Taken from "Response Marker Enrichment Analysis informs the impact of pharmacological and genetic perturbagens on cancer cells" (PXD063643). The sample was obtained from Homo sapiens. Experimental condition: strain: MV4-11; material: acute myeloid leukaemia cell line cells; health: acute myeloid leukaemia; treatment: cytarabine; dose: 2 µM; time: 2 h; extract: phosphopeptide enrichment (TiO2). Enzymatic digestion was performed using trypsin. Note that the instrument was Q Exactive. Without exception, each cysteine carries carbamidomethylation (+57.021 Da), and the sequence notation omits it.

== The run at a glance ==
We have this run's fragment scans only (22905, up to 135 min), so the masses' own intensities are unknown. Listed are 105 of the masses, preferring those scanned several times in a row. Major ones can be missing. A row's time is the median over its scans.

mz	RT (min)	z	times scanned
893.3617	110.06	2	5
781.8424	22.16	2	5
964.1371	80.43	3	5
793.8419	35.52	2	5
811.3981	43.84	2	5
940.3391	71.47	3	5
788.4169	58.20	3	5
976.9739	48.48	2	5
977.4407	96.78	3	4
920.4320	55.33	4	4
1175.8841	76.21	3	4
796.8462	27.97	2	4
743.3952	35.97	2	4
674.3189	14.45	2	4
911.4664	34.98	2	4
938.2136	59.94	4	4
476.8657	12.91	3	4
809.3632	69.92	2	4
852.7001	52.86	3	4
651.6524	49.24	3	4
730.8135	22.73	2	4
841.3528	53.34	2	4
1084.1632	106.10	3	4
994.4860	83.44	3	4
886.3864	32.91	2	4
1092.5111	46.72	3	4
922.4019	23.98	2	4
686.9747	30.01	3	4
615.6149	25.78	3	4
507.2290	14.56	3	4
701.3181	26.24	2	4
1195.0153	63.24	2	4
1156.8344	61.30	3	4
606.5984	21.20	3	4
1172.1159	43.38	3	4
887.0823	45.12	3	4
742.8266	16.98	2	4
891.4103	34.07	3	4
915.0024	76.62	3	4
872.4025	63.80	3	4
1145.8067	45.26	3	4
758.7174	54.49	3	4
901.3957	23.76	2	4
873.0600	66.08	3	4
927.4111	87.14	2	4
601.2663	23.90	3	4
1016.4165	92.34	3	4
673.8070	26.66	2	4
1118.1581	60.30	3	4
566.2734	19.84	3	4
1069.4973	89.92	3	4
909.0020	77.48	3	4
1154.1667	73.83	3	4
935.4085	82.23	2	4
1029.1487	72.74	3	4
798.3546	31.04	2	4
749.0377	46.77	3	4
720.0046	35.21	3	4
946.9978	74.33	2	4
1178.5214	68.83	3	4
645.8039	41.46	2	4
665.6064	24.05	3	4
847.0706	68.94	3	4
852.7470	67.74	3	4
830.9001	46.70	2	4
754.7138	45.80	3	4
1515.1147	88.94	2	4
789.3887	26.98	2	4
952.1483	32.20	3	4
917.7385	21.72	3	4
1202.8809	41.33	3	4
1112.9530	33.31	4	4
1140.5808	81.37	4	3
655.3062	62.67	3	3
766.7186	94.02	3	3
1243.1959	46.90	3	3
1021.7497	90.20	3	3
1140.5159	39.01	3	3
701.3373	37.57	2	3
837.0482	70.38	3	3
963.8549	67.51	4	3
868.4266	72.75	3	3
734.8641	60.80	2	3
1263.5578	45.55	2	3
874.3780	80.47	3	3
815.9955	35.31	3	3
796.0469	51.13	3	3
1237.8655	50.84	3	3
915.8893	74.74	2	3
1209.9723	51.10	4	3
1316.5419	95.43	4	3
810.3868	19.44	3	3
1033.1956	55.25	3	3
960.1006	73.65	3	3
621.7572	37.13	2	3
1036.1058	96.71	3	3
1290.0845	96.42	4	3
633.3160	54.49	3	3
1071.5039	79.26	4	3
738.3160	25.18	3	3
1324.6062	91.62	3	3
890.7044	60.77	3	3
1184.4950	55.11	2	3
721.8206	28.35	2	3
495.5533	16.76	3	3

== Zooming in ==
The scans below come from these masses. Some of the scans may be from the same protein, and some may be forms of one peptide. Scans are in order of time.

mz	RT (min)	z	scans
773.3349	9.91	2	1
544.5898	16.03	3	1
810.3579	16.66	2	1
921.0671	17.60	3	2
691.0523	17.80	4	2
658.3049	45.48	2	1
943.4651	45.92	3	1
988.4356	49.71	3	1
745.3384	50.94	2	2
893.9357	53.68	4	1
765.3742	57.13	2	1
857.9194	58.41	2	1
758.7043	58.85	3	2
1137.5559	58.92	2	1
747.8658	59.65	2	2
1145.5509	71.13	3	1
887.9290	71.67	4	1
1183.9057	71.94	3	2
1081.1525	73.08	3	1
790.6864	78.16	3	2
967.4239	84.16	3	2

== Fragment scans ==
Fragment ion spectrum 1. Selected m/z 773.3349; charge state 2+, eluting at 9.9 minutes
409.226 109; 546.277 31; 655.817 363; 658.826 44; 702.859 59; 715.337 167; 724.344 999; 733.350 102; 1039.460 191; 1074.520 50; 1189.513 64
Peak identities:
y3 +PRH: 409.226
y10: 1189.513
y10-H3PO4 2+: 546.277
y12-H3PO4 2+: 658.826
b10-H3PO4: 1039.460
parent-H3PO4 2+: 724.344
Top candidate: MPQPSSGRES(+79.97)PRH - likely or MPQPSS(+79.97)GRESPRH - long shot or MPQPS(+79.97)SGRESPRH - long shot
Protein: Isoform 2 of NADH dehydrogenase [ubiquinone] flavoprotein 3, mitochondrial (NDUFV3, P56181-2) (or a close relative)

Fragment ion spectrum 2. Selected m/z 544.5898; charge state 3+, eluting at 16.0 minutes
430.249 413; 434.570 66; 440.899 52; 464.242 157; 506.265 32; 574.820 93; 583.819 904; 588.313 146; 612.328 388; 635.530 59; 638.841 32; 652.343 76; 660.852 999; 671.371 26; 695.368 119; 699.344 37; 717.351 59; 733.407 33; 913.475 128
Peak identities:
y6: 588.313
y7 +E: 717.351
y9 +PV: 913.475
y11 2+ +PR: 583.819
y12 2+ +G: 612.328
y13 2+ +P: 660.852
y7-H2O: 699.344
y11-H2O 2+: 574.820
y13-NH3 2+: 652.343
y14-H3PO4 2+: 695.368
Top candidate: GSS(+79.97)PGPRPVEGTPASR - very likely
Protein: Chromatin assembly factor 1 subunit B (CHAF1B, Q13112)

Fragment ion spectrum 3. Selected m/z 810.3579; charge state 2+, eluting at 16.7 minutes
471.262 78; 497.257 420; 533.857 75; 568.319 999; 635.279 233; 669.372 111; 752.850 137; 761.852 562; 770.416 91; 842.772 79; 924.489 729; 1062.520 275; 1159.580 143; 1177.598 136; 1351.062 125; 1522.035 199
Peak identities:
y4: 471.262
y5 +P: 568.319
y6 +T: 669.372
y7 +T: 770.416
y9 +PG: 924.489
y10-H3PO4 2+: 497.257
y12-H3PO4: 1177.598
Top candidate: TQDPSS(+79.97)PGTTPPQAR - very likely or TQDPS(+79.97)SPGTTPPQAR - long shot
Protein: Chromatin assembly factor 1 subunit B (CHAF1B, Q13112)

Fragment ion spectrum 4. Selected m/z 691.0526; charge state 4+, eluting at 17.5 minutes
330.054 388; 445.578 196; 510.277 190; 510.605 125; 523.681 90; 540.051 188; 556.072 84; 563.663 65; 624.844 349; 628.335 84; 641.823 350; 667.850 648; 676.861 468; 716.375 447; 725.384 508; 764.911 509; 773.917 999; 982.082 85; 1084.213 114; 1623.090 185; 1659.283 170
Peak identities:
y11 2+: 628.335
y12 2+ +P: 676.861
y13 2+ +P: 725.384
y14 2+ +P: 773.917
y12-H2O 2+: 667.850
y13-H2O 2+: 716.375
y14-H2O 2+: 764.911
b10-H3PO4 2+: 523.681
b10-H2O 2+: 563.663
Top candidate: S(+79.97)HSGTS(+79.97)PDNTAPPPPPPRPQPSHSR - long shot or S(+79.97)HS(+79.97)GTSPDNTAPPPPPPRPQPSHSR - long shot or S(+79.97)HSGT(+79.97)SPDNTAPPPPPPRPQPSHSR - long shot
Protein: RalBP1-associated Eps domain-containing protein 1 (REPS1, Q96D71), if the peptide is right

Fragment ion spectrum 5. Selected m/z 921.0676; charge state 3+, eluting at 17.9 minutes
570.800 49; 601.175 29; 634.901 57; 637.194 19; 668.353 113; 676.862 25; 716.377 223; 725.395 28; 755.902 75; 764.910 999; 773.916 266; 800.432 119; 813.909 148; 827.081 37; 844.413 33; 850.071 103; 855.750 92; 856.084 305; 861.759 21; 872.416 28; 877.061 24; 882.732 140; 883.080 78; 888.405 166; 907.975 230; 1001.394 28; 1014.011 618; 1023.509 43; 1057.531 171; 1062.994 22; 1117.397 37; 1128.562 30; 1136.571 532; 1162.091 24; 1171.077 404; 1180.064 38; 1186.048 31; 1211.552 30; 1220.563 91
Peak identities:
y14 2+: 813.909
y19 2+: 1062.994
b6: 637.194
y10-H2O: 1220.563
y10-H3PO4 2+: 570.800
y13-H3PO4 2+: 716.377
y14-H3PO4 2+: 764.910
y15-H3PO4 2+: 800.432
y17-H3PO4 2+: 907.975
y19-H3PO4 2+: 1014.011
y20-H3PO4 2+: 1057.531
y22-H3PO4 2+: 1136.571
y23-H3PO4 2+: 1180.064
b11-H2O: 1117.397
parent-H3PO4 3+: 888.405
Top candidate: S(+79.97)HSGTSPDNTAPPPPPPRPQPSHS(+79.97)R - long shot or S(+79.97)HSGTSPDNTAPPPPPPRPQPS(+79.97)HSR - long shot or SHS(+79.97)GTSPDNTAPPPPPPRPQPSHS(+79.97)R - long shot or SHS(+79.97)GTSPDNTAPPPPPPRPQPS(+79.97)HSR - long shot
Protein: RalBP1-associated Eps domain-containing protein 1 (REPS1, Q96D71)

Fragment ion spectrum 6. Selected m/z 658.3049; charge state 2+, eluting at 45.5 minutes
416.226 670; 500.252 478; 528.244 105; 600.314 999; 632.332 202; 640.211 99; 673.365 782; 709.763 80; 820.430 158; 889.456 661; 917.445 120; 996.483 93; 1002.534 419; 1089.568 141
Peak identities:
y4: 416.226
y7 +SGL: 673.365
y8 +F: 820.430
y9-H3PO4: 889.456
y10-H3PO4: 1002.534
y11-H3PO4: 1089.568
Top candidate: QSIS(+79.97)FSGLPSGR - near certain
Protein: mRNA decay activator protein ZFP36 (ZFP36, P26651)

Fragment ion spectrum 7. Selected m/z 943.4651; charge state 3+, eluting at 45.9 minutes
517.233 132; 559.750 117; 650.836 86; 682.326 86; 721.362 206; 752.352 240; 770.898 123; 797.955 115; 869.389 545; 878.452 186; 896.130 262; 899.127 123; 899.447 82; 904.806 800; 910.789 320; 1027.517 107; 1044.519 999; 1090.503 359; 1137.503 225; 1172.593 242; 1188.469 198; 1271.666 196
Peak identities:
y9: 1044.519
y10 +K: 1172.593
y11 +V: 1271.666
y14 2+ +PLL: 797.955
b5: 517.233
b8 +HTN: 869.389
b20-NH3 2+: 1090.503
parent-H3PO4 3+: 910.789
Top candidate: RTGSDHTNPTS(+79.97)PLLVKPSDLLEENK - likely or RTGSDHTNPT(+79.97)SPLLVKPSDLLEENK - long shot
Protein: RalBP1-associated Eps domain-containing protein 1 (REPS1, Q96D71)

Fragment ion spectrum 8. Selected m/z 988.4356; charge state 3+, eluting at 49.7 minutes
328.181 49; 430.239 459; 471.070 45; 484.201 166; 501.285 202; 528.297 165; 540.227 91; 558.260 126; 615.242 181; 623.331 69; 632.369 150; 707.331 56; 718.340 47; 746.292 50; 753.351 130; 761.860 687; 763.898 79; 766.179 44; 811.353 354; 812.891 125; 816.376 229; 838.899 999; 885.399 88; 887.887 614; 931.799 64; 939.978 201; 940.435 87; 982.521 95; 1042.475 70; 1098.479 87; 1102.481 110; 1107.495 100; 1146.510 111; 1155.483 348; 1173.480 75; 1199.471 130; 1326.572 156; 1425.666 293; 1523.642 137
Peak identities: none made
Top candidate: no peptide assigned

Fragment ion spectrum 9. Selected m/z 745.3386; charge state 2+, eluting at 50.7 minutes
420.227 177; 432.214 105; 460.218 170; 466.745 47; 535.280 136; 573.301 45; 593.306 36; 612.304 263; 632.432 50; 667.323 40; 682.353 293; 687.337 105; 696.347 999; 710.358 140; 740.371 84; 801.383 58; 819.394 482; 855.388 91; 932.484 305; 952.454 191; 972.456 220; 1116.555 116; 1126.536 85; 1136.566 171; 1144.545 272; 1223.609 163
Peak identities:
y5: 535.280
y6 +F: 682.353
y7 +H: 819.394
y8 +L: 932.484
y8 2+: 466.745
y10 +GF: 1136.566
y11 +S: 1223.609
y11 2+: 612.304
y7-H2O: 801.383
b5-H3PO4: 460.218
b6-H3PO4: 573.301
b7-H3PO4: 710.358
b9-H3PO4: 972.456
b11-H3PO4: 1144.545
parent-H3PO4 2+: 696.347
Top candidate: S(+79.97)VSGFLHFDTATK - near certain
Protein: Nuclear pore complex protein Nup205 (NUP205, Q92621)

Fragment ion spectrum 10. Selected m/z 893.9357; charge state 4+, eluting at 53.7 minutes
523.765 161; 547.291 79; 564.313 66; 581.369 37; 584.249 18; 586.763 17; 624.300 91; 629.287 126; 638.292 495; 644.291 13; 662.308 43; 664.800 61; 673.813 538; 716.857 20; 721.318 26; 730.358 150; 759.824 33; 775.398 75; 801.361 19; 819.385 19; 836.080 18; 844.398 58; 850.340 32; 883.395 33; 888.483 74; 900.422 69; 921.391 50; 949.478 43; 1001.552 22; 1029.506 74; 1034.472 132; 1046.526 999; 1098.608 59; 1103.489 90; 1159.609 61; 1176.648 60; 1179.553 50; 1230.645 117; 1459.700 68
Peak identities:
y5: 547.291
y6 +D: 662.308
y7 +L: 775.398
y8 +L: 888.483
y9 +L: 1001.552
y10 +P: 1098.608
y6-H2O: 644.291
y11-H2O 2+: 624.300
Top candidate: LHHSLSFSGFPSGHHQPPGGLES(+79.97)PLLLDSPTSR at M+1 - toss-up or LHHS(+79.97)LSFSGFPSGHHQPPGGLESPLLLDSPTSR at M+1 - long shot
Protein: mRNA decay activator protein ZFP36L2 (ZFP36L2, P47974), if the peptide is right

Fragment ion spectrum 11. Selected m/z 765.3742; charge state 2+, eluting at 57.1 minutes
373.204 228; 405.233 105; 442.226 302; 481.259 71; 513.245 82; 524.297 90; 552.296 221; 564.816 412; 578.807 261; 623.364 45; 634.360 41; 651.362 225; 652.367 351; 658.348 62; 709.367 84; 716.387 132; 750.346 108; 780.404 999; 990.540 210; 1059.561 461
Peak identities:
y4: 373.204
y7 +PLS(+79.97): 750.346
b4: 405.233
b5 +F: 552.296
b6 +V: 651.362
b7 +E: 780.404
b9 +PL: 990.540
y5-H3PO4: 442.226
y7-H3PO4: 652.367
b10-H3PO4: 1059.561
b11-H3PO4 2+: 578.807
a5: 524.297
a6: 623.364
parent-H3PO4 2+: 716.387
int(PVHF): 481.259
int(HFVE): 513.245
int(PVHFVE): 709.367
Top candidate: APVHFVEPLS(+79.97)PTGV - near certain
Protein: Calmodulin-regulated spectrin-associated protein 1 (CAMSAP1, Q5T5Y3)

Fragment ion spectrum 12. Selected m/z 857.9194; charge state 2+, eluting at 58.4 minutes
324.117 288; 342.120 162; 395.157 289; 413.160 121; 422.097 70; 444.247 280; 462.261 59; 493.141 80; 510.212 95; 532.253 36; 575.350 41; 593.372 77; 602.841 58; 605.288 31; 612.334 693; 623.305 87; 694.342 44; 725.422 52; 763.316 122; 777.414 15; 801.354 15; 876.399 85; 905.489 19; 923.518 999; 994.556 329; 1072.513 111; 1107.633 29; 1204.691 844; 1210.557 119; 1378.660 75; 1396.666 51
Peak identities:
y4: 444.247
y6 +PA: 612.334
y7 +I: 725.422
y9 +PT: 923.518
y9 2+: 462.261
y10 +A: 994.556
y11 +L: 1107.633
y12 +P: 1204.691
y12 2+: 602.841
b3-H2O: 422.097
b4-H3PO4: 413.160
b4-H2O: 493.141
b5-H3PO4: 510.212
b6-H3PO4: 623.305
b7-H3PO4: 694.342
Top candidate: (+42.01)-S(+79.97)ETAPLAPTIPAPAEK - very likely
Protein: Histone H1.3 (H1-3, P16402)

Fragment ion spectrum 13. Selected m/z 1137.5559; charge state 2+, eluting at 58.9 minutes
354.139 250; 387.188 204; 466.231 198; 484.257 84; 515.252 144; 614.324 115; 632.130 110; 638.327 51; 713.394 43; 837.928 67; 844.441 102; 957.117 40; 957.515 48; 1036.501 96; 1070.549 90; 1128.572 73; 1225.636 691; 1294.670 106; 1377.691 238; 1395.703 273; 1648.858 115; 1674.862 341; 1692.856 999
Peak identities:
y4: 515.252
y5 +V: 614.324
y6 +V: 713.394
y7 +M: 844.441
y8 +L: 957.515
y10 +GN: 1128.572
y11 +P: 1225.636
b4: 484.257
y12-H3PO4: 1294.670
y13-H3PO4: 1395.703
y16-H3PO4: 1692.856
b3-NH3: 354.139
Top candidate: QQNLPTVTS(+79.97)PGNLMVVQPDR - very likely
Protein: Phosphoinositide 3-kinase adapter protein 1 (PIK3AP1, Q6ZUJ8)

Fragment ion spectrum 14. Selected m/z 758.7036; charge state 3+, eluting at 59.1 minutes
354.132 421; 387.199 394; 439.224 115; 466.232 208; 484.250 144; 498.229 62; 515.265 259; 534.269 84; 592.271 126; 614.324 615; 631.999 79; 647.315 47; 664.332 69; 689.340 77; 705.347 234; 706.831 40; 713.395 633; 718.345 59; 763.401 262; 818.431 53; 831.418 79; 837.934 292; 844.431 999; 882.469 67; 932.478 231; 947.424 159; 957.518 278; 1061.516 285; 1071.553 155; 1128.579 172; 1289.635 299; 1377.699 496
The same neutral mass as scan 13, in a different charge state and at about the same time. Shared peaks include scan 13's b4, y4, y5, y6, y7, y8 and y10.
Peak identities:
y3 +PDR: 387.199
y4 +Q: 515.265
y5 +V: 614.324
y6 +V: 713.395
y7 +M: 844.431
y8 +L: 957.518
y9 +N: 1071.553
y10 +G: 1128.579
b4: 484.250
b8: 882.469
y4-NH3: 498.229
b4-H2O: 466.232
b6-H2O: 664.332
b7-H2O: 763.401
Top candidate: QQNLPTVTS(+79.97)PGNLMVVQPDR - very likely
Protein: Phosphoinositide 3-kinase adapter protein 1 (PIK3AP1, Q6ZUJ8)

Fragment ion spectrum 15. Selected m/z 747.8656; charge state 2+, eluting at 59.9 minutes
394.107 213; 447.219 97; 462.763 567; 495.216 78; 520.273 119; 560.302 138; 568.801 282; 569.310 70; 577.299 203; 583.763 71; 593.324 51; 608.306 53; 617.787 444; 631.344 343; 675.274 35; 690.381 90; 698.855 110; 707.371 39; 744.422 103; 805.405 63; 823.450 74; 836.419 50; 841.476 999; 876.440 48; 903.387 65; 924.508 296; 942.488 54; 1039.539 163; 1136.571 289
Peak identities:
y4: 447.219
y5 +L: 560.302
y6 +A: 631.344
y7 +L: 744.422
y8 +P: 841.476
y11 2+ +PDT(+79.97): 617.787
y9-H3PO4: 924.508
y9-H3PO4 2+: 462.763
y10-H3PO4: 1039.539
y10-H3PO4 2+: 520.273
y11-H3PO4 2+: 568.801
int(PDT(+79.97)PLA): 675.274
Top candidate: LFPDT(+79.97)PLALDANK - near certain
Protein: Interleukin enhancer-binding factor 3 (ILF3, Q12906)

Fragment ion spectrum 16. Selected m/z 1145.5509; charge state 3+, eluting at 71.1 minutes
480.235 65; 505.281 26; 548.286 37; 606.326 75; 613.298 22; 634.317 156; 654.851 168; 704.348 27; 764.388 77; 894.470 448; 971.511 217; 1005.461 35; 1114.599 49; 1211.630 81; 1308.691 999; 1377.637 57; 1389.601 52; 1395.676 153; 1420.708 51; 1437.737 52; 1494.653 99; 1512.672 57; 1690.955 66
Peak identities:
y4: 548.286
y9: 1114.599
y10 +P: 1211.630
y10 2+: 606.326
y11 +P: 1308.691
y11 2+: 654.851
y12 +E: 1437.737
y16 2+: 894.470
y18 2+ +PG: 971.511
y12-NH3: 1420.708
b13-H3PO4: 1395.676
Top candidate: DIS(+79.97)PEKSELDLGEPGPPGVEPPPQLLDIQCK - toss-up or DISPEKS(+79.97)ELDLGEPGPPGVEPPPQLLDIQCK - long shot
Protein: Zinc finger protein 318 (ZNF318, Q5VUA4), if the peptide is right

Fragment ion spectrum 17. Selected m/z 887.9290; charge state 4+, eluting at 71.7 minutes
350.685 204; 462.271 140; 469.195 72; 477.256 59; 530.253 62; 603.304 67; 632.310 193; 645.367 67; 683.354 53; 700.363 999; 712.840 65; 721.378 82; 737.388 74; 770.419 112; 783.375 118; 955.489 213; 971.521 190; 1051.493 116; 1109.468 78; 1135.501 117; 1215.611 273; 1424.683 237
Peak identities:
y5: 603.304
y6 +P: 700.363
y6 2+: 350.685
y9 +GLT: 971.521
b8: 721.378
b14: 1215.611
y9-H2O 2+: 477.256
int(PPAPV): 462.271
Top candidate: GAMPPAPVPAGTPAPPGPATM(+15.99)MPDGT(+79.97)LGLTPPTTER at M+1 - long shot or GAMPPAPVPAGTPAPPGPATM(+15.99)MPDGTLGLT(+79.97)PPTTER at M+1 - long shot or GAMPPAPVPAGTPAPPGPAT(+79.97)M(+15.99)MPDGTLGLTPPTTER at M+1 - long shot or GAMPPAPVPAGTPAPPGPAT(+79.97)MM(+15.99)PDGTLGLTPPTTER at M+1 - long shot
Protein: Non-POU domain-containing octamer-binding protein (NONO, Q15233), if the peptide is right

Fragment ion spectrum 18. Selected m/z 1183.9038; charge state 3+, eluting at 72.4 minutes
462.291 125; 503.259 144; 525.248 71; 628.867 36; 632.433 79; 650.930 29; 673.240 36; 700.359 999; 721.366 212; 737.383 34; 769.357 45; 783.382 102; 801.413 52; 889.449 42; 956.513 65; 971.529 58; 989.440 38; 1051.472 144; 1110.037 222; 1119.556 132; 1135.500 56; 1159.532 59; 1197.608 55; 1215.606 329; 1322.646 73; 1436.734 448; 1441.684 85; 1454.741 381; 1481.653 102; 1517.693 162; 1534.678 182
Peak identities:
y6: 700.359
y9 +GLT(+79.97): 1051.472
y12 +GTL: 1322.646
y14 +PD: 1534.678
b6: 525.248
b8 +PV: 721.366
b10 +PA: 889.449
b14: 1215.606
y7-H3PO4: 783.382
y14-H3PO4: 1436.734
y14-NH3: 1517.693
b14-H2O: 1197.608
Top candidate: GAMPPAPVPAGTPAPPGPATM(+15.99)MPDGTLGLT(+79.97)PPTTER at M+2 - toss-up
Protein: Non-POU domain-containing octamer-binding protein (NONO, Q15233), if the peptide is right

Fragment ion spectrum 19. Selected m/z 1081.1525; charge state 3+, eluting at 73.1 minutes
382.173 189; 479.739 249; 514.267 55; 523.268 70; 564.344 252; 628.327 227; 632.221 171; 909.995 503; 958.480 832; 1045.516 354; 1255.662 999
Peak identities:
y8: 958.480
y8 2+: 479.739
y9 +S: 1045.516
y9 2+: 523.268
y11 +PL: 1255.662
y11 2+: 628.327
y17 2+: 909.995
Top candidate: EM(+15.99)EEEEEEEQDPGKPALPLSPEDLESLR - toss-up
Protein: Interleukin-17 receptor A (IL17RA, Q96F46), if the peptide is right

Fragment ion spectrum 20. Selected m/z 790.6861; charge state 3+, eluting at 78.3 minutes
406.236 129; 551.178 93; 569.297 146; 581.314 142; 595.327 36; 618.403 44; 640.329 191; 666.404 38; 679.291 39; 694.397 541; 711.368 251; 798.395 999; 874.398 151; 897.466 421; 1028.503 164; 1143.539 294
Peak identities:
y4: 406.236
y5 +Y: 569.297
y6 +A: 640.329
y7 +A: 711.368
y8 +S: 798.395
y9 +V: 897.466
y10 +M: 1028.503
y11 +D: 1143.539
b6: 679.291
b6-H3PO4: 581.314
b7-H3PO4: 694.397
Top candidate: VAS(+79.97)MPLISSTCDMVSAAYASTK - likely
Protein: Perilipin-3 (PLIN3, O60664), if the peptide is right

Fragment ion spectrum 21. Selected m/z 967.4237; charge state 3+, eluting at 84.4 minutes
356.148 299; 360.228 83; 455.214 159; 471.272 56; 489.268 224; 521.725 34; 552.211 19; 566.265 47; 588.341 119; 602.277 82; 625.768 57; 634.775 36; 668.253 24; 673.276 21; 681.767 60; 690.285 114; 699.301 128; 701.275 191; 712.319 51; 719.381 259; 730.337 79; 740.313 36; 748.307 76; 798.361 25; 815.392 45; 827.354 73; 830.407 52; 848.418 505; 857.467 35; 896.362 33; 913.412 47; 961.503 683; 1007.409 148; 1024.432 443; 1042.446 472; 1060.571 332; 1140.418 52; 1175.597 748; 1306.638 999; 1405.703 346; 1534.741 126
Peak identities:
y3 +NVK: 360.228
y4 +E: 489.268
y5 +V: 588.341
y6 +M: 719.381
y7 +E: 848.418
y8 +L: 961.503
y9 +V: 1060.571
y10 +D: 1175.597
y11 +M: 1306.638
y12 +V: 1405.703
y13 +E: 1534.741
b5: 602.277
b6 +Q: 730.337
b9 +DS(+79.97)Q: 1140.418
y7-H2O: 830.407
b6-H2O: 712.319
b7-H2O: 827.354
b9-H3PO4: 1042.446
b9-H3PO4 2+: 521.725
b11-H3PO4 2+: 634.775
b12-H3PO4 2+: 699.301
int(PEE): 356.148
int(PEEV): 455.214
Top candidate: ESEKQQDS(+79.97)QPEEVMDVLEMVENVK - near certain
Protein: Pinin (PNN, Q9H307)

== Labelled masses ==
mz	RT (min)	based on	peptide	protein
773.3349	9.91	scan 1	MPQPSSGRES(+79.97)PRH (site uncertain)	NDUFV3 (or a close relative)
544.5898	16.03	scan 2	GSS(+79.97)PGPRPVEGTPASR	CHAF1B
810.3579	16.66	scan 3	TQDPSS(+79.97)PGTTPPQAR (site uncertain)	CHAF1B
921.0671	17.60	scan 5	S(+79.97)HSGTSPDNTAPPPPPPRPQPSHS(+79.97)R (site uncertain)	REPS1
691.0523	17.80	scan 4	S(+79.97)HSGTS(+79.97)PDNTAPPPPPPRPQPSHSR (only a guess)	REPS1, if the peptide is right
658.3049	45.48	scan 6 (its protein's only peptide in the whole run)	QSIS(+79.97)FSGLPSGR	ZFP36 (rests on one peptide)
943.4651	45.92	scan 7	RTGSDHTNPTS(+79.97)PLLVKPSDLLEENK (site uncertain)	REPS1
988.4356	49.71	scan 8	unassigned	-
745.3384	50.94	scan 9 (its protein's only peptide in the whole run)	S(+79.97)VSGFLHFDTATK	NUP205 (rests on one peptide)
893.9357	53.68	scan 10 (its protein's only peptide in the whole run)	LHHSLSFSGFPSGHHQPPGGLES(+79.97)PLLLDSPTSR at M+1 (only a guess)	ZFP36L2, if the peptide is right (rests on one peptide)
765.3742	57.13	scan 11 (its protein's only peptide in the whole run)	APVHFVEPLS(+79.97)PTGV	CAMSAP1 (rests on one peptide)
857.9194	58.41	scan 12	(+42.01)-S(+79.97)ETAPLAPTIPAPAEK	H1-3
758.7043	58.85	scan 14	QQNLPTVTS(+79.97)PGNLMVVQPDR	PIK3AP1
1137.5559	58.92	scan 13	QQNLPTVTS(+79.97)PGNLMVVQPDR	PIK3AP1
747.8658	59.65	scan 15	LFPDT(+79.97)PLALDANK	ILF3
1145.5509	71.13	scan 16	DIS(+79.97)PEKSELDLGEPGPPGVEPPPQLLDIQCK (only a guess)	ZNF318, if the peptide is right
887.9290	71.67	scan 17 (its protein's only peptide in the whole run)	GAMPPAPVPAGTPAPPGPATM(+15.99)MPDGT(+79.97)LGLTPPTTER at M+1 (only a guess)	NONO, if the peptide is right (rests on one peptide)
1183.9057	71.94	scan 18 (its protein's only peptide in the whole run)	GAMPPAPVPAGTPAPPGPATM(+15.99)MPDGTLGLT(+79.97)PPTTER at M+2 (uncertain)	NONO, if the peptide is right (rests on one peptide)
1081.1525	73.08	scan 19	EM(+15.99)EEEEEEEQDPGKPALPLSPEDLESLR (uncertain)	IL17RA, if the peptide is right
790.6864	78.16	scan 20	VAS(+79.97)MPLISSTCDMVSAAYASTK (uncertain)	PLIN3, if the peptide is right
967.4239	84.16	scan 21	ESEKQQDS(+79.97)QPEEVMDVLEMVENVK	PNN

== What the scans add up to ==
- Scans 2 and 3: 2 peptides of Chromatin assembly factor 1 subunit B (CHAF1B, Q13112). These scans cover residues 408-438 of its 559 residues.
- Scans 5 and 7: 2 peptides of RalBP1-associated Eps domain-containing protein 1 (REPS1, Q96D71). These scans cover residues 472-496 and 535-559 of its 796 residues. Scan 4 may belong here too.